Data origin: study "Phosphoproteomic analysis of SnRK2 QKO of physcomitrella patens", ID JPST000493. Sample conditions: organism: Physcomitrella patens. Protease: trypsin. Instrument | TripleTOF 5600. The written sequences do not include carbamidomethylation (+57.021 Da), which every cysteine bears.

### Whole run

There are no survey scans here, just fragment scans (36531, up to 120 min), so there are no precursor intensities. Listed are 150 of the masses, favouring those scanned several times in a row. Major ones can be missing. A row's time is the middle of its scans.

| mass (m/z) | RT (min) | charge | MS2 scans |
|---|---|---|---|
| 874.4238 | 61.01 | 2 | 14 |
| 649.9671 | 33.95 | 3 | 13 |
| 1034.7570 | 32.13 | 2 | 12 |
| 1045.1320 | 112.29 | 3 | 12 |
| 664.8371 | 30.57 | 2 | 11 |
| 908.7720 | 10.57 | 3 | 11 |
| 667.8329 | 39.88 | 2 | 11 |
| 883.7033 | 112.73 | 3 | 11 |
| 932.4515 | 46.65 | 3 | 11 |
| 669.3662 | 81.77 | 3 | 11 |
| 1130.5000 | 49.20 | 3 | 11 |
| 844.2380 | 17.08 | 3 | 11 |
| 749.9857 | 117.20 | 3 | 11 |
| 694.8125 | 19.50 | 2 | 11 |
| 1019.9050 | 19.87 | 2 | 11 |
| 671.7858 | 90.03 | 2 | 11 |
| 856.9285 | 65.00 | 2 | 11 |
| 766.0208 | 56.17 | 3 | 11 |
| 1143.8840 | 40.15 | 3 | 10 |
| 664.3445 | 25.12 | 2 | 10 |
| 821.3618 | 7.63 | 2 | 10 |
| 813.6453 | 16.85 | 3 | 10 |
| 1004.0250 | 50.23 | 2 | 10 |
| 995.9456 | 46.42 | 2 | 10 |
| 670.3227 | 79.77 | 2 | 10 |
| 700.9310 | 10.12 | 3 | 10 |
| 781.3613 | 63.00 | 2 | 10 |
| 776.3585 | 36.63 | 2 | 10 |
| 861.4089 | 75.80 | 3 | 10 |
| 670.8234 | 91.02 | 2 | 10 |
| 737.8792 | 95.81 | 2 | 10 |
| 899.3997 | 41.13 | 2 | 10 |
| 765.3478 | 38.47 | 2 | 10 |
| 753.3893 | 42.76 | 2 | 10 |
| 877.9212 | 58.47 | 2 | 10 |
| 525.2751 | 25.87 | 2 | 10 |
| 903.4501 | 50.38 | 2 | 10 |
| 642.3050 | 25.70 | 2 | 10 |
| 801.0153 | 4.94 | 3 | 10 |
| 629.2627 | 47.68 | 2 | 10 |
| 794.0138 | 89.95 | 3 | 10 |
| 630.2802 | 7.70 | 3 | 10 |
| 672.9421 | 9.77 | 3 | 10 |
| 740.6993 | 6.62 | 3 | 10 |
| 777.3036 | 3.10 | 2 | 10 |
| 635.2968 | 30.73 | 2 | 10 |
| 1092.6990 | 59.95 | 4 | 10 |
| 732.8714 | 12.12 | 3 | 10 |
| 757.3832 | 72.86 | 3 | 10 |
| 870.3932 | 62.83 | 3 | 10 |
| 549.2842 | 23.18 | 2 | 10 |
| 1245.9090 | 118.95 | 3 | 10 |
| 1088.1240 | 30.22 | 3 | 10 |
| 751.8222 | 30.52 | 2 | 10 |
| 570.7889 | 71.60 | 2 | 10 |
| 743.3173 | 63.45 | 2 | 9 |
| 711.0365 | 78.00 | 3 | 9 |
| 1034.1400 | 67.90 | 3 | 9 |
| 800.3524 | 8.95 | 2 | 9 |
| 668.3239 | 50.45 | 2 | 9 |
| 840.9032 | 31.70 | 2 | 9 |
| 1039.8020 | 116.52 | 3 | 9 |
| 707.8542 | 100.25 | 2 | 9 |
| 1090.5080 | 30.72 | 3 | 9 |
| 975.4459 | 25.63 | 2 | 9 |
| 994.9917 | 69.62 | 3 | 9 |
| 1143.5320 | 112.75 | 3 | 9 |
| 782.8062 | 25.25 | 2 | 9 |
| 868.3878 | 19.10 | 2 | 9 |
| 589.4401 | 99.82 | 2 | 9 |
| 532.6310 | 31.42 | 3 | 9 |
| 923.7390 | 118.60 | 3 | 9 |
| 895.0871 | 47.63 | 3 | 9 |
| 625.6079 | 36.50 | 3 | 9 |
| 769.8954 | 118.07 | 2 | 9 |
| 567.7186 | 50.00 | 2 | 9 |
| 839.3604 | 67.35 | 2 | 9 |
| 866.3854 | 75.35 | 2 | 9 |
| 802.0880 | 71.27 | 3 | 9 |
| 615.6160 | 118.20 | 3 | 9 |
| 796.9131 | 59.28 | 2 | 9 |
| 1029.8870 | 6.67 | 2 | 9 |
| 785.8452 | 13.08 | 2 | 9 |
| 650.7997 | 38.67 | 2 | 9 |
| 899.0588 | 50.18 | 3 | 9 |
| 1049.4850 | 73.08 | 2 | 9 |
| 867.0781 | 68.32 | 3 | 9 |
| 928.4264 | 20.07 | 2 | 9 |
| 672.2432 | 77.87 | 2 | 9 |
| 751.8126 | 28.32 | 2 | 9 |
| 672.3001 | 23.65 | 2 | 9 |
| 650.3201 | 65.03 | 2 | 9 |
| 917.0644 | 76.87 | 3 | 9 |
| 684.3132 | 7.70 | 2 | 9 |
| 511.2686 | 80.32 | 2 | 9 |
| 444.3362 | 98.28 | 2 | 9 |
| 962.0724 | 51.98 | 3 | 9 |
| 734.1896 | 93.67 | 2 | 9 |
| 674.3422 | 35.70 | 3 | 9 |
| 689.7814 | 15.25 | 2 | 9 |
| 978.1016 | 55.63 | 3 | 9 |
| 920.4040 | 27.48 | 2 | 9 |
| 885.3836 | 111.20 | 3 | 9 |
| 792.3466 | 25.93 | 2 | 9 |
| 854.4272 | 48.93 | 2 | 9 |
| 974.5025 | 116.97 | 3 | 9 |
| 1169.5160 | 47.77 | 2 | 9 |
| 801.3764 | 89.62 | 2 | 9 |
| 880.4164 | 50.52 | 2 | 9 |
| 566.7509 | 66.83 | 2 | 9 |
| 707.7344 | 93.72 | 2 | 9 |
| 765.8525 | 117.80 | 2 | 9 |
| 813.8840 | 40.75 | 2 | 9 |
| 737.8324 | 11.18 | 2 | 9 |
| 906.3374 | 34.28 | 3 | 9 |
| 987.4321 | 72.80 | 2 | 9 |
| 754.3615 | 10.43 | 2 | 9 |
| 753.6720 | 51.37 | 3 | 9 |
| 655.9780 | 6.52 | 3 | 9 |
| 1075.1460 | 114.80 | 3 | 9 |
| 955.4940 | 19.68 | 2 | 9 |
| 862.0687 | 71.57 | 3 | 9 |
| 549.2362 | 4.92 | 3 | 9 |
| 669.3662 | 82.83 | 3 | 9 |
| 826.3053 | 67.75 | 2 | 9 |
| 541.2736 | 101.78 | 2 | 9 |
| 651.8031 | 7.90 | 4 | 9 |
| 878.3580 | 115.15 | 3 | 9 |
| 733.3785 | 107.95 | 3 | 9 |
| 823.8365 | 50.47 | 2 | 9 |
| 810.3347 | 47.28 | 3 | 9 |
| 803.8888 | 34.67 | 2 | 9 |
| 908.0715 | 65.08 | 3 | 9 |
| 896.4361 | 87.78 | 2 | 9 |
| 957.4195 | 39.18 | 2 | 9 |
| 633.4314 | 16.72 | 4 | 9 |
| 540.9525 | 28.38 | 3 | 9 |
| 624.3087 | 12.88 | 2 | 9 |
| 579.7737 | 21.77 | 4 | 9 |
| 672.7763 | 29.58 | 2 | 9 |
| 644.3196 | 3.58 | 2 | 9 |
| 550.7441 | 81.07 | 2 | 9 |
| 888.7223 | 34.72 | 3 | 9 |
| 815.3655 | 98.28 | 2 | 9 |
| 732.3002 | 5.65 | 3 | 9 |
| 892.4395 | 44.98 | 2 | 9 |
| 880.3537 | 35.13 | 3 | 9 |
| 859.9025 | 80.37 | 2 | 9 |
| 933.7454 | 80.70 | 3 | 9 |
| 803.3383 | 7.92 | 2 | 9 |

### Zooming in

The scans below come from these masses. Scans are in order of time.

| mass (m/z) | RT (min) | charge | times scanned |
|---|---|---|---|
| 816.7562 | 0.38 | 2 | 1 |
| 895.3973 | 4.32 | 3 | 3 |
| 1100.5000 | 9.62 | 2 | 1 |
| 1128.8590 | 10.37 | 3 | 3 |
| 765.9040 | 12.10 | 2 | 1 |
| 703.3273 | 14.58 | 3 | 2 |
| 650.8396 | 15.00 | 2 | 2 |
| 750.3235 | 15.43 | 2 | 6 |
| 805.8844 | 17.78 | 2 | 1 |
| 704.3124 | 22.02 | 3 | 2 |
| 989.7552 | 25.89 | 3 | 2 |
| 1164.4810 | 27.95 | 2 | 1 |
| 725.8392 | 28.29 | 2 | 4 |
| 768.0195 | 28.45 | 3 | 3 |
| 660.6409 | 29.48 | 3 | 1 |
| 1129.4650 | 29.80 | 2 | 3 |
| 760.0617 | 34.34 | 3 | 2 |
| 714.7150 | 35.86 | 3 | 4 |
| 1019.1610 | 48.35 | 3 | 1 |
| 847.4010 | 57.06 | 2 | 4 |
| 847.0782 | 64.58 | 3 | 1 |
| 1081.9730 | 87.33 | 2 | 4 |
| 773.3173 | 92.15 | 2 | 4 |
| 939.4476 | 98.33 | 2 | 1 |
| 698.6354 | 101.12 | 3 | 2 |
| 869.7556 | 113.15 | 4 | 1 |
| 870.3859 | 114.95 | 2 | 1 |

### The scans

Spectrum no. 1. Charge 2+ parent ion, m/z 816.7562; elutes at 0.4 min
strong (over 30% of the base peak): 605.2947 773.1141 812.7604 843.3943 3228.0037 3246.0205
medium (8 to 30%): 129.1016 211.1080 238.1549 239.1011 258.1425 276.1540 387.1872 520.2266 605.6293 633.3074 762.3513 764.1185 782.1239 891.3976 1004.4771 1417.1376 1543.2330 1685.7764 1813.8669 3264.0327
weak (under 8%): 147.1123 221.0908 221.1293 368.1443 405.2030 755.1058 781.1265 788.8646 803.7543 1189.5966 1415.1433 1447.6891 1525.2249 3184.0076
Interpreted peaks: no ion series assigned
Possible identities: not identified

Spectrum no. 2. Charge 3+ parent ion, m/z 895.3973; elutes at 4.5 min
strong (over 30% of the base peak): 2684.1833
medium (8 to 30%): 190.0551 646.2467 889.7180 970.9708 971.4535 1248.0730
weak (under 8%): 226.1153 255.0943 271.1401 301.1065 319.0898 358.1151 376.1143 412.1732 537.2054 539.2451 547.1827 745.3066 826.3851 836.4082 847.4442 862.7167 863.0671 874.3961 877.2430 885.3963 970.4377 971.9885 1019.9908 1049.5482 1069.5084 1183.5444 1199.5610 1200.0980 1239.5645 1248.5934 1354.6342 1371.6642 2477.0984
Interpreted peaks: 885.3963 is y15^2, 970.4377 is y17^2 +AV, 1019.9908 is y18^2 +V, 1069.5084 is y19^2 +V, 1183.5444 is y22^2 +GNG, 1248.0730 is y23^2 +E, 190.0551 is b1 +(+42.01)-M(+15.99), 319.0898 is b2 +E, 376.1143 is b3 +G, 547.1827 is b5 +NG, 646.2467 is b6 +V, 745.3066 is b7 +V, 1371.6642 is y13-98, 836.4082 is y15-98^2, 970.9708 is y18-98^2, 2477.0984 is y23-18, 1239.5645 is y23-17^2, 889.7180 is parent-17^3, 2684.1833 is parent, 271.1401 is int(NGV)
Possible identities:
1. (+42.01)-M(+15.99)EGNGVVAVYHNNGSGLS(+79.97)ENQNKK: 55%
2. (+42.01)-M(+15.99)EGNGVVAVYHNNGS(+79.97)GLSENQNKK: 35%

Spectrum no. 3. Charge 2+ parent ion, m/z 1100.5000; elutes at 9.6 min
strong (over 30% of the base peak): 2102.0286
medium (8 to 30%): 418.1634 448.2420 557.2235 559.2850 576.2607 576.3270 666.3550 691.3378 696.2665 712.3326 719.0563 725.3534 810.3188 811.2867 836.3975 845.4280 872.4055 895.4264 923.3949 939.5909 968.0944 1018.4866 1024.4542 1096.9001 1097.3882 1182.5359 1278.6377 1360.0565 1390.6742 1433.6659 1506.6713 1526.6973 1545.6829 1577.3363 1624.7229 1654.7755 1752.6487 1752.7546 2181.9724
Interpreted peaks: 691.3378 is y6, 1018.4866 is y9 +PTE, 1390.6742 is y13, 810.3188 is b7, 923.3949 is b8 +I, 1182.5359 is b11 +AST, 1752.7546 is b16, 559.2850 is y5-17, 712.3326 is b7-98, 1526.6973 is b15-98, 1654.7755 is b16-98
Possible identities:
1. RSNS(+79.97)AVDIASTPTEDQPGFK: 45%
2. RS(+79.97)NSAVDIASTPTEDQPGFK: 40%

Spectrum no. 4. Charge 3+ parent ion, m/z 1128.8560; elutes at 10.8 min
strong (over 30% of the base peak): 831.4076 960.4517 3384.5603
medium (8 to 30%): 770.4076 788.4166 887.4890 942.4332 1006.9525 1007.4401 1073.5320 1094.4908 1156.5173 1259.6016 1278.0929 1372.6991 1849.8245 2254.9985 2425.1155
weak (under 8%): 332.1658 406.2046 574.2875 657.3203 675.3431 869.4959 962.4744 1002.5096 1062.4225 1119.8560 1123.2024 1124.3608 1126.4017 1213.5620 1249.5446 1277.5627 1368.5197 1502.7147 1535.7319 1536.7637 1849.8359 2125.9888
Interpreted peaks: 831.4076 is y7, 960.4517 is y8 +E, 1073.5320 is y9 +I, 1259.6016 is y11 +EG, 1372.6991 is y12 +L, 1535.7319 is y13 +Y, 1249.5446 is y22^2, 332.1658 is b3 +ALM(+15.99), 574.2875 is b5 +IE, 675.3431 is b6 +T, 788.4166 is b7 +I, 887.4890 is b8 +V, 1002.5096 is b9 +D, 1502.7147 is b14, 1849.8245 is b17 +M(+15.99)EA, 2125.9888 is b19 +YL, 2254.9985 is b20 +E, 2425.1155 is b22 +GI, 942.4332 is y8-18, 657.3203 is b6-18, 770.4076 is b7-18, 869.4959 is b8-18, 1123.2024 is parent-17^3, 3384.5603 is parent
Possible identities:
1. ALM(+15.99)IETIVDQDDAAM(+15.99)EAYLEGIEPDEETIK: 90%

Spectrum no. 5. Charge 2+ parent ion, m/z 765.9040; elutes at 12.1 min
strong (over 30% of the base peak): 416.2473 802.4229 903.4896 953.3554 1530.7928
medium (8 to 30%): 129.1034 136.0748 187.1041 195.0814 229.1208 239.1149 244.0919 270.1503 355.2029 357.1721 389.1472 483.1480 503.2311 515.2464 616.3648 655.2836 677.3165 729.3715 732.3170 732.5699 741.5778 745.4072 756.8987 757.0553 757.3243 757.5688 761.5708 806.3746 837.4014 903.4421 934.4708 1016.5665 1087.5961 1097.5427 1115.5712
Interpreted peaks: 416.2473 is y4, 616.3648 is y6 +SL, 745.4072 is y7 +E, 802.4229 is y8 +G, 903.4896 is y9 +T, 1016.5665 is y10 +L, 1087.5961 is y11 +A, 229.1208 is b2 +ID, 357.1721 is b3 +Q, 515.2464 is b5 +SA, 729.3715 is b7 +LT, 1115.5712 is b11, 129.1034 is y1-18, 1097.5427 is b11-18, 756.8987 is parent-18^2, 1530.7928 is parent, 244.0919 is int(DQ)
Possible identities:
1. IDQSALTGESLPATK: 99%

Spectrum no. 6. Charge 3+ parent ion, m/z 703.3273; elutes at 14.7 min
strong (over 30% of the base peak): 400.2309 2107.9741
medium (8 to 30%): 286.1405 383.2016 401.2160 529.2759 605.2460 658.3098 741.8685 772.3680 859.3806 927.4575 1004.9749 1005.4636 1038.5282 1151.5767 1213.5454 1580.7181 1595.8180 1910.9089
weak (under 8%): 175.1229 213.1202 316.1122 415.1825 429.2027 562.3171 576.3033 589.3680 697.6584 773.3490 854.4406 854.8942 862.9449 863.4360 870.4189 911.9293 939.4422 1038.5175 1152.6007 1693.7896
Interpreted peaks: 400.2309 is y3 +PQR, 529.2759 is y4 +E, 658.3098 is y5 +E, 772.3680 is y6 +N, 859.3806 is y7 +S, 1580.7181 is y13, 1693.7896 is y14 +I, 911.9293 is y15^2 +E, 286.1405 is b3 +VGE, 415.1825 is b4 +E, 383.2016 is y3-17, 1213.5454 is y11-98, 741.8685 is y13-98^2, 1595.8180 is y14-98, 862.9449 is y15-98^2, 927.4575 is y16-98^2, 1910.9089 is y17-98, 1038.5175 is b10-98, 576.3033 is b11-98^2, 697.6584 is parent-17^3, 2107.9741 is parent, 316.1122 is int(GEE)
Possible identities:
1. VGEEILRGDS(+79.97)ISNEEPQR: 98%

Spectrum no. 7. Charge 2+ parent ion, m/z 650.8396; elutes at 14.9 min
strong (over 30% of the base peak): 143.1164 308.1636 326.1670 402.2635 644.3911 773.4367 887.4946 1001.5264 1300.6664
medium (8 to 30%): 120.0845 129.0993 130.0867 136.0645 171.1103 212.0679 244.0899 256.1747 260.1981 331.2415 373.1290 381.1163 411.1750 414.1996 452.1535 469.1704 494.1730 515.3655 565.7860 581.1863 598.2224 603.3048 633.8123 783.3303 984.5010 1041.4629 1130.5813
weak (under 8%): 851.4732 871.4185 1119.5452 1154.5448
Interpreted peaks: 260.1981 is y2 +LK, 402.2635 is y4 +AA, 644.3911 is y6 +EI, 773.4367 is y7 +E, 887.4946 is y8 +N, 1001.5264 is y9 +N, 1130.5813 is y10 +E, 565.7860 is y10^2, 171.1103 is b2 +GL, 414.1996 is b4 +EN, 130.0867 is y1-17, 984.5010 is y9-17, 143.1164 is a2, 1300.6664 is parent
Possible identities:
1. GLENNEEIAALK: 99%

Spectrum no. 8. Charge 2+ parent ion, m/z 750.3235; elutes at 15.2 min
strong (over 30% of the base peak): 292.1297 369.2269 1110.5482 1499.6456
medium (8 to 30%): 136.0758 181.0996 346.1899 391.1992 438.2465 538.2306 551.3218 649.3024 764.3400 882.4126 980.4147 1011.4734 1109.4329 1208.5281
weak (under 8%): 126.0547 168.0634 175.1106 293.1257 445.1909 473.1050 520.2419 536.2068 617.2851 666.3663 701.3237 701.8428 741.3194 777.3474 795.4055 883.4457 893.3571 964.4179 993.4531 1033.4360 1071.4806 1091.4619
Interpreted peaks: 369.2269 is y3 +PPR, 649.3024 is y5 +IS(+79.97), 764.3400 is y6 +D, 980.4147 is y8 +SE, 1109.4329 is y9 +E, 1208.5281 is y10 +V, 292.1297 is b2 +YQ, 391.1992 is b3 +V, 520.2419 is b4 +E, 964.4179 is b8, 438.2465 is y4-98, 551.3218 is y5-98, 666.3663 is y6-98, 795.4055 is y7-98, 1011.4734 is y9-98, 1091.4619 is y9-18, 1110.5482 is y10-98, 1033.4360 is b9-98, 701.3237 is parent-98^2, 741.3194 is parent-18^2, 1499.6456 is parent, 445.1909 is int(VESE), 136.0758 is imm Y
Possible identities:
1. YQVESEDIS(+79.97)PPR: 99%

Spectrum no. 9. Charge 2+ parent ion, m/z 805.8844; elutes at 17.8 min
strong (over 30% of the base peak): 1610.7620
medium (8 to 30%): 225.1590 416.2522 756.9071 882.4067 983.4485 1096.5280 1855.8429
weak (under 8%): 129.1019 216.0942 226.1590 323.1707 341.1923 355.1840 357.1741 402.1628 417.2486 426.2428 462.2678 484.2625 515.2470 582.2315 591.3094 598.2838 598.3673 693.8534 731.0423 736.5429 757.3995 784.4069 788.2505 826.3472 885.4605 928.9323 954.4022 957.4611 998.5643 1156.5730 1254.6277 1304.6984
Against scan 5, this peptide measures about 79.96 Da heavier. Recurring here: that scan's b3, b5 and y4. Shifted by that mass: that scan's y9 to 983.4485, y10 to 1096.5280.
Interpreted peaks: 416.2522 is y4, 882.4067 is y8, 983.4485 is y9 +T, 1096.5280 is y10 +L, 357.1741 is b3 +IDQ, 515.2470 is b5 +SA, 129.1019 is y1-18, 598.3673 is y6-98, 885.4605 is y9-98, 998.5643 is y10-98, 756.9071 is parent-98^2, 1610.7620 is parent, 402.1628 is int(DQSA)
Possible identities:
1. IDQSALTGES(+79.97)LPATK: 90%

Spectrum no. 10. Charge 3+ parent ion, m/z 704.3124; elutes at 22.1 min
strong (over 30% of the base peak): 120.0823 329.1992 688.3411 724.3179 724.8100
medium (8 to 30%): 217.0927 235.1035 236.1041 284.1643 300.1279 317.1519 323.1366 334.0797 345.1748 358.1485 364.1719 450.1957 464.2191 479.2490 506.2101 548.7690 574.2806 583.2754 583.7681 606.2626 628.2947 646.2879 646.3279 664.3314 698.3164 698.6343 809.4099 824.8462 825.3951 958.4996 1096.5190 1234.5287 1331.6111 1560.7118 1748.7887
Interpreted peaks: 329.1992 is y3 +GPR, 688.3411 is y6 +PFD, 825.3951 is y7 +H, 1096.5190 is y10 +PSS, 548.7690 is y10^2, 724.3179 is y13^2 +PSS(+79.97), 1560.7118 is y14 +L, 1748.7887 is y16 +TS, 235.1035 is b2 +FS, 464.2191 is b4 +QT, 664.3314 is b6 +SL, 583.2754 is y11-98^2, 646.3279 is b6-18, 698.3164 is parent-18^3, 698.6343 is parent-17^3, 317.1519 is int(SQT), 120.0823 is imm F
Possible identities:
1. FSQTSLPSS(+79.97)PSSHPFDGPR: 98%

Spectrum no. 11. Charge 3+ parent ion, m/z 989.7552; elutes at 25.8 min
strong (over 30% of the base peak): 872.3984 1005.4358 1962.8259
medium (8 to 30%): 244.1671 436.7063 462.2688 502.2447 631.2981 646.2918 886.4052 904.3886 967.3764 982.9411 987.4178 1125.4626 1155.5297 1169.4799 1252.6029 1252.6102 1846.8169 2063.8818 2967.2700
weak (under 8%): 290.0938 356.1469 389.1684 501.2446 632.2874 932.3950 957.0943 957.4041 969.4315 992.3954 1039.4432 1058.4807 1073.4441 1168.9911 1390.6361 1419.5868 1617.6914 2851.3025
Interpreted peaks: 244.1671 is y2 +PK, 646.2918 is y6, 872.3984 is y8 +PE, 436.7063 is y8^2, 1058.4807 is y10 +SV, 1252.6029 is y12 +PP, 1419.5868 is y13 +S(+79.97), 1962.8259 is y18, 2063.8818 is y19 +T, 1125.4626 is y21^2 +DA, 1168.9911 is y22^2 +S, 290.0938 is b3 +SSD, 389.1684 is b4 +V, 502.2447 is b5 +L, 631.2981 is b6 +E, 904.3886 is b9 +SDA, 1005.4358 is b10 +T, 987.4178 is b10-18, 1617.6914 is b16-98, 957.0943 is parent-98^3, 356.1469 is int(PEE)
Possible identities:
1. SSDVLESDATPEETSS(+79.97)PPSVPEDESAPK: 75%
2. SSDVLESDATPEETS(+79.97)SPPSVPEDESAPK: 10%
3. SSDVLESDATPEET(+79.97)SSPPSVPEDESAPK: 5%

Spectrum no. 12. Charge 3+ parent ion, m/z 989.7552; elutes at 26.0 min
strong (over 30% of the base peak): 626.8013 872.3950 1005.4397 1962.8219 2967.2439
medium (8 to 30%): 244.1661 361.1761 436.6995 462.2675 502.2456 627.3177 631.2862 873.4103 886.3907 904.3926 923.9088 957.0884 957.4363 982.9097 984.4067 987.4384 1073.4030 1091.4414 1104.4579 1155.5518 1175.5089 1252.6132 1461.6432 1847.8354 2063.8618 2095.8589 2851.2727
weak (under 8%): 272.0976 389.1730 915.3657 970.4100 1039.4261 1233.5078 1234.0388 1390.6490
Interpreted peaks: 244.1661 is y2 +PK, 872.3950 is y8, 436.6995 is y8^2, 1155.5518 is y11 +PSV, 1252.6132 is y12 +P, 626.8013 is y12^2, 1962.8219 is y18, 2063.8618 is y19 +T, 1233.5078 is y23^2, 389.1730 is b4, 502.2456 is b5 +L, 631.2862 is b6 +E, 904.3926 is b9 +SDA, 1005.4397 is b10 +T, 1461.6432 is b14, 2095.8589 is b20, 886.3907 is b9-18, 987.4384 is b10-18, 957.0884 is parent-98^3, 2967.2439 is parent
Possible identities:
1. SSDVLESDATPEETSS(+79.97)PPSVPEDESAPK: 60%
2. SSDVLESDATPEETS(+79.97)SPPSVPEDESAPK: 20%
3. SSDVLESDATPEET(+79.97)SSPPSVPEDESAPK: 10%

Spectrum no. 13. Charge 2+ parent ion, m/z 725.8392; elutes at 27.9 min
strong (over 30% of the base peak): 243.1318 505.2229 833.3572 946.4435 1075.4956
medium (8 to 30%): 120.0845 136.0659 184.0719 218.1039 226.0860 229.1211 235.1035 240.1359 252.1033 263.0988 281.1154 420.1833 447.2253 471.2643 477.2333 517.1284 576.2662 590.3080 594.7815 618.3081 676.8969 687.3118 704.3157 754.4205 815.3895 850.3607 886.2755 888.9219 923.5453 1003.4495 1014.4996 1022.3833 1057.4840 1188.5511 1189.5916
Interpreted peaks: 447.2253 is y4, 576.2662 is y5 +E, 704.3157 is y6 +Q, 833.3572 is y7 +E, 946.4435 is y8 +L, 1075.4956 is y9 +Q(+0.98), 1188.5511 is y10 +I, 594.7815 is y10^2, 263.0988 is b2 +FD, 505.2229 is b4 +IQ(+0.98), 618.3081 is b5 +L, 1057.4840 is y9-18, 235.1035 is a2, 477.2333 is a4, 243.1318 is int(IQ(+0.98))
Possible identities:
1. FDIQ(+0.98)LEQENADK: 98%

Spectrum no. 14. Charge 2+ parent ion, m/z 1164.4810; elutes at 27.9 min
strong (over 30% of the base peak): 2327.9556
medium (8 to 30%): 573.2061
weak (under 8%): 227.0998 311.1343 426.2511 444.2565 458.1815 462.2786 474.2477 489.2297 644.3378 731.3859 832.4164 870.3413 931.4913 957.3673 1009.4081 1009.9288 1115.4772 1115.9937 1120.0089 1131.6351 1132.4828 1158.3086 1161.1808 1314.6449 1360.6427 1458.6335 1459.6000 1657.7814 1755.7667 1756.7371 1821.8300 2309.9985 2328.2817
Interpreted peaks: 474.2477 is y5, 644.3378 is y7 +GL, 731.3859 is y8 +S, 832.4164 is y9 +T, 931.4913 is y10 +V, 1458.6335 is y15, 1755.7667 is y18 +PEA, 1009.4081 is y20^2 +M(+15.99)D, 311.1343 is b2 +FY, 458.1815 is b3 +M(+15.99), 573.2061 is b4 +D, 870.3413 is b7 +PEA, 957.3673 is b8 +S, 1360.6427 is y15-98, 1657.7814 is y18-98, 1756.7371 is b17-98, 1115.4772 is parent-98^2, 1132.4828 is parent-64^2, 2327.9556 is parent
Possible identities:
1. FYM(+15.99)DPEASDTGS(+79.97)VTSGLGGANR: 50%
2. FYM(+15.99)DPEASDT(+79.97)GSVTSGLGGANR: 30%
3. FYM(+15.99)DPEAS(+79.97)DTGSVTSGLGGANR: 5%

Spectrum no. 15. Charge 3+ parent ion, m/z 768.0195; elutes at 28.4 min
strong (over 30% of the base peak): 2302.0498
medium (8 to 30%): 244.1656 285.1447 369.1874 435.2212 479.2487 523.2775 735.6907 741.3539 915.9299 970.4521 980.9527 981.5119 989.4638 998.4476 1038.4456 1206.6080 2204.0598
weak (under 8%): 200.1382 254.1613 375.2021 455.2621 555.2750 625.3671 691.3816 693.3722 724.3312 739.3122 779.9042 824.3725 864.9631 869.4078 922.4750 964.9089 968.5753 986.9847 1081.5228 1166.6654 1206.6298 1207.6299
Interpreted peaks: 244.1656 is y2 +PK, 254.1613 is b2 +RP, 369.1874 is b3 +D, 555.2750 is b4 +W, 741.3539 is b5 +W, 869.4078 is b6 +Q, 998.4476 is b7 +E, 981.5119 is y10-98, 1206.6298 is y12-98, 724.3312 is b5-17, 980.9527 is b17-98^2, 970.4521 is a7, 2302.0498 is parent, 1207.6299 is y12-98 iso1
Possible identities:
1. RPDWWQEPQGVDRPSGS(+79.97)PK: 75%
2. RPDWWQEPQGVDRPS(+79.97)GSPK: 15%

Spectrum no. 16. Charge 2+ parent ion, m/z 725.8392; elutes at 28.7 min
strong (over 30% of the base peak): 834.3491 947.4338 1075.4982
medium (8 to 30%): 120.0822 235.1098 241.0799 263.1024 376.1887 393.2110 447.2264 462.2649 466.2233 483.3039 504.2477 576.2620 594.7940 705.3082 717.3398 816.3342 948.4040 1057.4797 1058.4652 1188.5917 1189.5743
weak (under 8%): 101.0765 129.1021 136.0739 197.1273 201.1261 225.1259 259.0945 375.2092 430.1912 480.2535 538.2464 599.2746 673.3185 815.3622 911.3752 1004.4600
Same precursor as scan 13. A modification may sit on another residue here, which would move the fragments between the two sites. The peaks in common include that scan's b2, y4, y5, y9 and y10^2.
Interpreted peaks: 447.2264 is y4, 576.2620 is y5 +E, 705.3082 is y6 +Q(+0.98), 834.3491 is y7 +E, 947.4338 is y8 +L, 1075.4982 is y9 +Q, 538.2464 is y9^2, 1188.5917 is y10 +I, 594.7940 is y10^2, 263.1024 is b2 +FD, 376.1887 is b3 +I, 504.2477 is b4 +Q, 1004.4600 is b8, 129.1021 is y1-18, 430.1912 is y4-17, 816.3342 is y7-18, 1057.4797 is y9-18, 1058.4652 is y9-17, 235.1098 is a2, 259.0945 is int(EQ(+0.98)), 120.0822 is imm F
Possible identities:
1. FDIQLEQ(+0.98)ENADK: 98%

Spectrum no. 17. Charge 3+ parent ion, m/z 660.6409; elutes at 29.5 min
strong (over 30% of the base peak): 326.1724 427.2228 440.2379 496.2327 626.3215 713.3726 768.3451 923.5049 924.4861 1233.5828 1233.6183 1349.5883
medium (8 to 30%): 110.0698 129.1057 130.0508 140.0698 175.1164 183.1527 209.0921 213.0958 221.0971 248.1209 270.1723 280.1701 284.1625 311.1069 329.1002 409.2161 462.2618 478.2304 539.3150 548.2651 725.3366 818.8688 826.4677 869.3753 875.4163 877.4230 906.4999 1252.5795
Interpreted peaks: 175.1164 is y1 +R, 440.2379 is y3 +QH, 539.3150 is y4 +V, 713.3726 is y6 +SS, 826.4677 is y7 +L, 923.5049 is y8 +P, 462.2618 is y8^2, 1349.5883 is y12, 768.3451 is y14^2 +SV, 818.8688 is y15^2 +T, 875.4163 is y16^2 +L, 326.1724 is b3-18, 427.2228 is b4-18, 110.0698 is imm H
Possible identities:
1. ETLTSVS(+79.97)SGDPLSSVQHR: 50%
2. ETLTSVSS(+79.97)GDPLSSVQHR: 40%

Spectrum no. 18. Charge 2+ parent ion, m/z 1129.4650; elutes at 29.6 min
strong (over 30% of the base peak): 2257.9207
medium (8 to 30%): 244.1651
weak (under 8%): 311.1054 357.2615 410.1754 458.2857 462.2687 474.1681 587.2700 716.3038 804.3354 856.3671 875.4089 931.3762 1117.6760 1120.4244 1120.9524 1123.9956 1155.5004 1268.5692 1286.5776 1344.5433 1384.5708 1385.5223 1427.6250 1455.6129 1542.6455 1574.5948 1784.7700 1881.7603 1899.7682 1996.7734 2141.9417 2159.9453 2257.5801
Interpreted peaks: 244.1651 is y2 +PK, 1155.5004 is y10, 1384.5708 is y13 +GGD, 1455.6129 is y14 +A, 1542.6455 is y15 +S, 1784.7700 is y17 +LE, 311.1054 is b2 +M(+15.99)Y, 474.1681 is b3 +Y, 716.3038 is b5 +LE, 931.3762 is b8 +SAG, 1286.5776 is y13-98, 410.1754 is b3-64, 856.3671 is b7-18, 1385.5223 is b13-18, 1996.7734 is b18-18, 1120.9524 is parent-17^2, 2257.9207 is parent
Possible identities:
1. M(+15.99)YYLESAGGDGDQTS(+79.97)ETIPK: 45%
2. M(+15.99)YYLESAGGDGDQTSET(+79.97)IPK: 20%
3. M(+15.99)YYLESAGGDGDQT(+79.97)SETIPK: 20%

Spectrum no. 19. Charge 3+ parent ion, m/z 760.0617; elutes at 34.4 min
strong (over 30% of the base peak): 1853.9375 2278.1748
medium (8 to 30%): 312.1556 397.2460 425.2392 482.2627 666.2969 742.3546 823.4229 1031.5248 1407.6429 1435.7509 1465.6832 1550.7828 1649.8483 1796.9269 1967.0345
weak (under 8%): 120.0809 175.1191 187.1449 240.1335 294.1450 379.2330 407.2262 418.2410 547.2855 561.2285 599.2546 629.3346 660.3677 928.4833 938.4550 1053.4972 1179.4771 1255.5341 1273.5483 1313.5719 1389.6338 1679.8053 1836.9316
Interpreted peaks: 175.1191 is y1 +R, 418.2410 is y3 +KD, 547.2855 is y4 +E, 660.3677 is y5 +I, 823.4229 is y6 +Y, 938.4550 is y7 +D, 1053.4972 is y8 +D, 1435.7509 is y11 +LLR, 1550.7828 is y12 +D, 1649.8483 is y13 +V, 1796.9269 is y14 +F, 1853.9375 is y15 +G, 1967.0345 is y16 +L, 312.1556 is b3 +(-17.03)-QVT, 425.2392 is b4 +L, 482.2627 is b5 +G, 629.3346 is b6 +F, 1836.9316 is y15-17, 294.1450 is b3-18, 407.2262 is b4-18, 397.2460 is a4, 2278.1748 is parent, 120.0809 is imm F
Possible identities:
1. (-17.03)-QVTLGFVDLLRDDYIEKDR: 99%

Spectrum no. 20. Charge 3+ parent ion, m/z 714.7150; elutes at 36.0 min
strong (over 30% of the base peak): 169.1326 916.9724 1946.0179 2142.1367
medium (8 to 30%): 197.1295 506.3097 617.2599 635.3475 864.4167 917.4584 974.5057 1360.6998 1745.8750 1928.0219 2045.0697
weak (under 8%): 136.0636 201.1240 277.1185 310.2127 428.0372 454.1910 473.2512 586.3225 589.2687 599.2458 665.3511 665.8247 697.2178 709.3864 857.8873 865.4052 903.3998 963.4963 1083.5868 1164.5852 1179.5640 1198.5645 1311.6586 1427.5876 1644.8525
Interpreted peaks: 506.3097 is y4, 635.3475 is y5 +E, 864.4167 is y7 +ND, 963.4963 is y8 +V, 1164.5852 is y10 +SN, 1360.6998 is y12 +PV, 1644.8525 is y14 +QR, 1745.8750 is y15 +T, 916.9724 is y16^2 +S, 1946.0179 is y17 +I, 2045.0697 is y18 +V, 197.1295 is b2 +PV, 310.2127 is b3 +I, 473.2512 is y8-18^2, 1928.0219 is y17-18, 169.1326 is a2, 2142.1367 is parent, 201.1240 is int(IS), 277.1185 is int(EF)
Possible identities:
1. PVISTQRPVSNVNDEFLAR: 99%

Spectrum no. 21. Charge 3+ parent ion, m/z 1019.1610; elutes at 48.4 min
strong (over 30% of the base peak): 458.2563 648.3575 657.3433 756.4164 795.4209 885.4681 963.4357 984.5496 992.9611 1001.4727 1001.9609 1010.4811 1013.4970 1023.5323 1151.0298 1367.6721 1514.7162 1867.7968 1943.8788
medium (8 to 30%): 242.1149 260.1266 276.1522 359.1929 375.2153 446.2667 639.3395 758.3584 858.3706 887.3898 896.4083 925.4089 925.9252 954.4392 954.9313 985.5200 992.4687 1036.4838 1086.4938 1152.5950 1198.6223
Interpreted peaks: 276.1522 is y2 +EK, 446.2667 is y4 +AV, 648.3575 is y6 +TT, 795.4209 is y7 +F, 1023.5323 is y9 +EV, 1152.5950 is y10 +E, 1367.6721 is y13 +GGT, 1514.7162 is y14 +M(+15.99), 1036.4838 is y19^2, 260.1266 is b3 +STA, 359.1929 is b4 +V, 458.2563 is b5 +V, 756.4164 is b8 +QAV, 885.4681 is b9 +E, 984.5496 is b10 +V, 1198.6223 is b12 +DV, 242.1149 is b3-18, 639.3395 is b7-18, 1013.4970 is parent-17^3
Possible identities:
1. STAVVQAVEVDVDEVM(+15.99)GGTEEVFTTAVEK: 99%

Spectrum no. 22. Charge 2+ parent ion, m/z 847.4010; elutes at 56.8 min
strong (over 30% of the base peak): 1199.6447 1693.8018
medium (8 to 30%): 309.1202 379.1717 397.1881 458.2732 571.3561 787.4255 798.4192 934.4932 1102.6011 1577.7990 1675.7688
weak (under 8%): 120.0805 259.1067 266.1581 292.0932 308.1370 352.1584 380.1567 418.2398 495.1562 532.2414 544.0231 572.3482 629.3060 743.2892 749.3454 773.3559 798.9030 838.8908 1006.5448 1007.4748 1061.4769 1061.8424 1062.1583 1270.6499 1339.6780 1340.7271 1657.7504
Interpreted peaks: 458.2732 is y4, 571.3561 is y5 +L, 787.4255 is y7 +TD, 934.4932 is y8 +F, 1102.6011 is y10 +PA, 1199.6447 is y11 +P, 495.1562 is b4, 1339.6780 is y13-98, 397.1881 is b4-98, 743.2892 is b7-17, 798.4192 is parent-98^2, 838.8908 is parent-17^2, 1693.8018 is parent, 532.2414 is int(PAFTD), 120.0805 is imm F
Possible identities:
1. QQS(+79.97)APPAFTDLPVSR: 99%

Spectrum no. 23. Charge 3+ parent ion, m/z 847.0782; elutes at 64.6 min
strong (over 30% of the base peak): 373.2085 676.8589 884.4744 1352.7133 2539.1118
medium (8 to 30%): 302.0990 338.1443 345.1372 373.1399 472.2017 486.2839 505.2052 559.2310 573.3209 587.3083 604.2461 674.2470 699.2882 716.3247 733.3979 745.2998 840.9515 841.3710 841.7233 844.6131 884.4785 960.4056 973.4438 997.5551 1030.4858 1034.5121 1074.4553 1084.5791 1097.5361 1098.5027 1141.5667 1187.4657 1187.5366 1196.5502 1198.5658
Interpreted peaks: 373.2085 is y3 +PEK, 486.2839 is y4 +L, 573.3209 is y5 +S, 884.4744 is y8 +PDV, 997.5551 is y9 +L, 1084.5791 is y10 +S, 1352.7133 is y13 +PNG, 676.8589 is y13^2, 733.3979 is y14^2 +L, 840.9515 is y16^2 +TN, 1034.5121 is y20^2, 302.0990 is b3 +ADD, 373.1399 is b4 +A, 472.2017 is b5 +V, 559.2310 is b6 +S, 745.2998 is b8 +DA, 960.4056 is b10 +NT, 1187.5366 is b12 +NL
Possible identities:
1. ADDAVSDANTNLPNGSLPDVSLPEK: 99%

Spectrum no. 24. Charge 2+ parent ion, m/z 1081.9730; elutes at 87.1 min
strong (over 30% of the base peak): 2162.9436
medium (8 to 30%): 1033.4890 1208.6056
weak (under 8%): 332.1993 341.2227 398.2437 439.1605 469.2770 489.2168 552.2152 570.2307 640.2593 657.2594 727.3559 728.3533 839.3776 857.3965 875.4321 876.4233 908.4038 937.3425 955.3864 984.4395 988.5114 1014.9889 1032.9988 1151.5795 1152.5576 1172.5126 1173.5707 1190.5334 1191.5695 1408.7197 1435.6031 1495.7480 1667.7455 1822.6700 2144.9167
Interpreted peaks: 341.2227 is y3 +PPK, 398.2437 is y4 +G, 469.2770 is y5 +A, 728.3533 is y8 +GSD, 875.4321 is y9 +F, 988.5114 is y10 +L, 1151.5795 is y11 +Y, 1208.6056 is y12 +G, 1408.7197 is y14 +SL, 1495.7480 is y15 +S, 1435.6031 is b15, 1191.5695 is y12-17, 570.2307 is b8-98, 657.2594 is b9-98, 857.3965 is b11-98, 937.3425 is b11-18, 1190.5334 is b14-98, 1667.7455 is b19-98, 1032.9988 is parent-98^2, 2162.9436 is parent
Possible identities:
1. GGSS(+79.97)GGGQSSLGYLFGSDAGPPK: 45%
2. GGS(+79.97)SGGGQSSLGYLFGSDAGPPK: 40%

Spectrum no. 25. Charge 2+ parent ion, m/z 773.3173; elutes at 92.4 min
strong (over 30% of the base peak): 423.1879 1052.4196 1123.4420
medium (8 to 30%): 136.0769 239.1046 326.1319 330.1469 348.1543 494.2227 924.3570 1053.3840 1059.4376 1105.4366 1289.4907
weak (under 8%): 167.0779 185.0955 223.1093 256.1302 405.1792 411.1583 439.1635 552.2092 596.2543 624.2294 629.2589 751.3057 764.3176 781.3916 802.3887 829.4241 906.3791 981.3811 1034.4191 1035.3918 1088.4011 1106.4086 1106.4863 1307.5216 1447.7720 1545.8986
Interpreted peaks: 239.1046 is y2 +YG, 326.1319 is y3 +S, 423.1879 is y4 +P, 494.2227 is y5 +A, 439.1635 is b3 +M(+15.99)YQ, 924.3570 is b10, 981.3811 is b11 +G, 1052.4196 is b12 +A, 1123.4420 is b13 +A, 1307.5216 is b15 +PS, 405.1792 is y4-18, 1034.4191 is b12-18, 1035.3918 is b12-17, 1105.4366 is b13-18, 1106.4086 is b13-17, 764.3176 is parent-18^2, 256.1302 is int(APS), 330.1469 is int(PSY-18), 348.1543 is int(PSY), 136.0769 is imm Y
Possible identities:
1. M(+15.99)YQGGAGGGEGAAPSYG: 90%

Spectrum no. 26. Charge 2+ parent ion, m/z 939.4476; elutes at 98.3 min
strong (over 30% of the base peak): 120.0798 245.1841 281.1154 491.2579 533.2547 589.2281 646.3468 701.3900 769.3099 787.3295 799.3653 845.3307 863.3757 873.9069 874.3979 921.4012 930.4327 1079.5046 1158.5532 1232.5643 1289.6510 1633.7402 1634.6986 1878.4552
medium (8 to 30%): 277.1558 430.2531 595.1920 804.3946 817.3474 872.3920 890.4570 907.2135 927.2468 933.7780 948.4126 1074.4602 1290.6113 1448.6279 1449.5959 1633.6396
Interpreted peaks: 245.1841 is y2 +LL, 646.3468 is y6, 804.3946 is y8 +SA, 1079.5046 is y11 +STS, 1289.6510 is y13 +PI, 589.2281 is b6, 799.3653 is b8 +PI, 1074.4602 is b11 +STS, 1232.5643 is b13 +SA, 1448.6279 is b15 +SE, 1633.7402 is b17 +GQ, 874.3979 is y9-17, 491.2579 is b6-98, 701.3900 is b8-98, 890.4570 is parent-98^2, 930.4327 is parent-18^2
Possible identities:
1. GPGS(+79.97)PLPISTSSASEGQLL: 80%

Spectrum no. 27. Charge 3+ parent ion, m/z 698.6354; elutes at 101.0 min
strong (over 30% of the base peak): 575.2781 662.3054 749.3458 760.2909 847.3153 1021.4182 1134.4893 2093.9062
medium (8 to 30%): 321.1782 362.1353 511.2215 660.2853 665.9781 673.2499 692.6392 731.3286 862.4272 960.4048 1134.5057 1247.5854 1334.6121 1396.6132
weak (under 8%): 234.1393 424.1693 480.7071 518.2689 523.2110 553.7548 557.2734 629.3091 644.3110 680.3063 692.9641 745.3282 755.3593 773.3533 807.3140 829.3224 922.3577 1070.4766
Interpreted peaks: 321.1782 is y3 +SSK, 673.2499 is y6 +GS(+79.97)Q, 760.2909 is y7 +S, 847.3153 is y8 +S, 424.1693 is y8^2, 960.4048 is y9 +L, 480.7071 is y9^2, 362.1353 is b3 +VDM(+15.99), 1021.4182 is b9, 1134.5057 is b10 +L, 1247.5854 is b11 +L, 1334.6121 is b12 +S, 575.2781 is y6-98, 662.3054 is y7-98, 749.3458 is y8-98, 829.3224 is y8-18, 862.4272 is y9-98, 745.3282 is b7-18, 731.3286 is b14-17^2, 922.3577 is b17-17^2, 665.9781 is parent-98^3, 692.6392 is parent-18^3, 692.9641 is parent-17^3, 2093.9062 is parent
Possible identities:
1. VDM(+15.99)SGKEEELLSSGS(+79.97)QSSK: 65%
2. VDM(+15.99)SGKEEELLSSGSQS(+79.97)SK: 10%
3. VDM(+15.99)SGKEEELLSSGSQSS(+79.97)K: 10%

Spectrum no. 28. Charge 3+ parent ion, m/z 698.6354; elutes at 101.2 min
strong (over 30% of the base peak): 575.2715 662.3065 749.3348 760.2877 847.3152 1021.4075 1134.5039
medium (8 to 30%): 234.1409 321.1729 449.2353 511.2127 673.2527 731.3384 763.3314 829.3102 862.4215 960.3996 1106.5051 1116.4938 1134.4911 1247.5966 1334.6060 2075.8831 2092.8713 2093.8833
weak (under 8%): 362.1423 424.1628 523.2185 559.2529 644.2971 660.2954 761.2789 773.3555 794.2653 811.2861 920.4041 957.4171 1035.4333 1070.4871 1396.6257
Interpreted peaks: 234.1409 is y2 +SK, 321.1729 is y3 +S, 449.2353 is y4 +Q, 673.2527 is y6 +GS(+79.97), 760.2877 is y7 +S, 847.3152 is y8 +S, 424.1628 is y8^2, 960.3996 is y9 +L, 362.1423 is b3 +VDM(+15.99), 763.3314 is b7, 1021.4075 is b9 +EE, 511.2127 is b9^2, 1134.5039 is b10 +L, 1247.5966 is b11 +L, 1334.6060 is b12 +S, 575.2715 is y6-98, 662.3065 is y7-98, 749.3348 is y8-98, 829.3102 is y8-18, 862.4215 is y9-98, 957.4171 is b9-64, 1116.4938 is b10-18, 731.3384 is b14-17^2, 1106.5051 is a10, 2093.8833 is parent
Possible identities:
1. VDM(+15.99)SGKEEELLSSGS(+79.97)QSSK: 95%

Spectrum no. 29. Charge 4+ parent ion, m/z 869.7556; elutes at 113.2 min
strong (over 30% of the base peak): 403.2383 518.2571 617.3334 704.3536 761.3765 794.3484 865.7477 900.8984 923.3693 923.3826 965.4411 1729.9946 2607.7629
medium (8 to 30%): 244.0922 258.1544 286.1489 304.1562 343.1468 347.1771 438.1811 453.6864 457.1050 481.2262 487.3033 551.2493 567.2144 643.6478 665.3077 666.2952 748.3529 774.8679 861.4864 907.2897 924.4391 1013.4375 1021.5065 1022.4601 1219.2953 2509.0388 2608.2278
Interpreted peaks: no ion series assigned
Possible identities: unidentified

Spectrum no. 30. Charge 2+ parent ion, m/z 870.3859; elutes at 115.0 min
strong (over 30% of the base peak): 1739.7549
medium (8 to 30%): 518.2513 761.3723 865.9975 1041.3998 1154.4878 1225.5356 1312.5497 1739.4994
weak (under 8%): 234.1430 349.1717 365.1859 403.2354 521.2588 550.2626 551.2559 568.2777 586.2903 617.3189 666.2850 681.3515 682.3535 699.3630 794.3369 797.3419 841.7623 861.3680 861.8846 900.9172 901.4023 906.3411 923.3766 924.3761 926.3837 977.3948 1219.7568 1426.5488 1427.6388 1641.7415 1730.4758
Interpreted peaks: 234.1430 is y2 +SK, 349.1717 is y3 +D, 521.2588 is y5 +TA, 797.3419 is y7 +EM(+15.99), 926.3837 is y8 +E, 1041.3998 is y9 +D, 1154.4878 is y10 +I, 1225.5356 is y11 +A, 1312.5497 is y12 +S, 586.2903 is b6, 699.3630 is b7 +I, 568.2777 is b6-18, 681.3515 is b7-18, 682.3535 is b7-17, 861.3680 is parent-18^2, 861.8846 is parent-17^2, 1739.7549 is parent
Possible identities:
1. EALNSAIDEEM(+15.99)TADSK: 99%

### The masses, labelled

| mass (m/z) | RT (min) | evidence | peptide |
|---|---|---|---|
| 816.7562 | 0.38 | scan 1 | unlabelled |
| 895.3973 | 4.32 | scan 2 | (+42.01)-M(+15.99)EGNGVVAVYHNNGSGLS(+79.97)ENQNKK (site uncertain) |
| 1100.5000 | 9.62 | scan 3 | RSNS(+79.97)AVDIASTPTEDQPGFK (site uncertain) |
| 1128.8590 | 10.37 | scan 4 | ALM(+15.99)IETIVDQDDAAM(+15.99)EAYLEGIEPDEETIK |
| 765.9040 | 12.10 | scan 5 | IDQSALTGESLPATK |
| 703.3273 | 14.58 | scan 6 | VGEEILRGDS(+79.97)ISNEEPQR |
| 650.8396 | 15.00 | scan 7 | GLENNEEIAALK |
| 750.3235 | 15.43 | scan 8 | YQVESEDIS(+79.97)PPR |
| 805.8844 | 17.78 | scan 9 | IDQSALTGES(+79.97)LPATK |
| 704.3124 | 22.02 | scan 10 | FSQTSLPSS(+79.97)PSSHPFDGPR |
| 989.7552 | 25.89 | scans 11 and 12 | SSDVLESDATPEETSS(+79.97)PPSVPEDESAPK (site uncertain) |
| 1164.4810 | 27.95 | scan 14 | FYM(+15.99)DPEASDTGS(+79.97)VTSGLGGANR (site uncertain) |
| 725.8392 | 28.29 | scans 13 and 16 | FDIQLEQ(+0.98)ENADK |
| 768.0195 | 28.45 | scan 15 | RPDWWQEPQGVDRPSGS(+79.97)PK (site uncertain) |
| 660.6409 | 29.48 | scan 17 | ETLTSVS(+79.97)SGDPLSSVQHR (site uncertain) |
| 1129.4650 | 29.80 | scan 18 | M(+15.99)YYLESAGGDGDQTS(+79.97)ETIPK (site uncertain) |
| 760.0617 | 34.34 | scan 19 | (-17.03)-QVTLGFVDLLRDDYIEKDR |
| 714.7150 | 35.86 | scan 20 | PVISTQRPVSNVNDEFLAR |
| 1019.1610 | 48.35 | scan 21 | STAVVQAVEVDVDEVM(+15.99)GGTEEVFTTAVEK |
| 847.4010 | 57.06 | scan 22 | QQS(+79.97)APPAFTDLPVSR |
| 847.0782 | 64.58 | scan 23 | ADDAVSDANTNLPNGSLPDVSLPEK |
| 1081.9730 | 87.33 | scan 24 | GGSS(+79.97)GGGQSSLGYLFGSDAGPPK (site uncertain) |
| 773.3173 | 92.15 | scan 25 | M(+15.99)YQGGAGGGEGAAPSYG |
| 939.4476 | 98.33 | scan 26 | GPGS(+79.97)PLPISTSSASEGQLL (uncertain) |
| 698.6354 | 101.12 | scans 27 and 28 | VDM(+15.99)SGKEEELLSSGS(+79.97)QSSK |
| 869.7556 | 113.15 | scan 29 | unlabelled |
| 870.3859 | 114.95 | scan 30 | EALNSAIDEEM(+15.99)TADSK |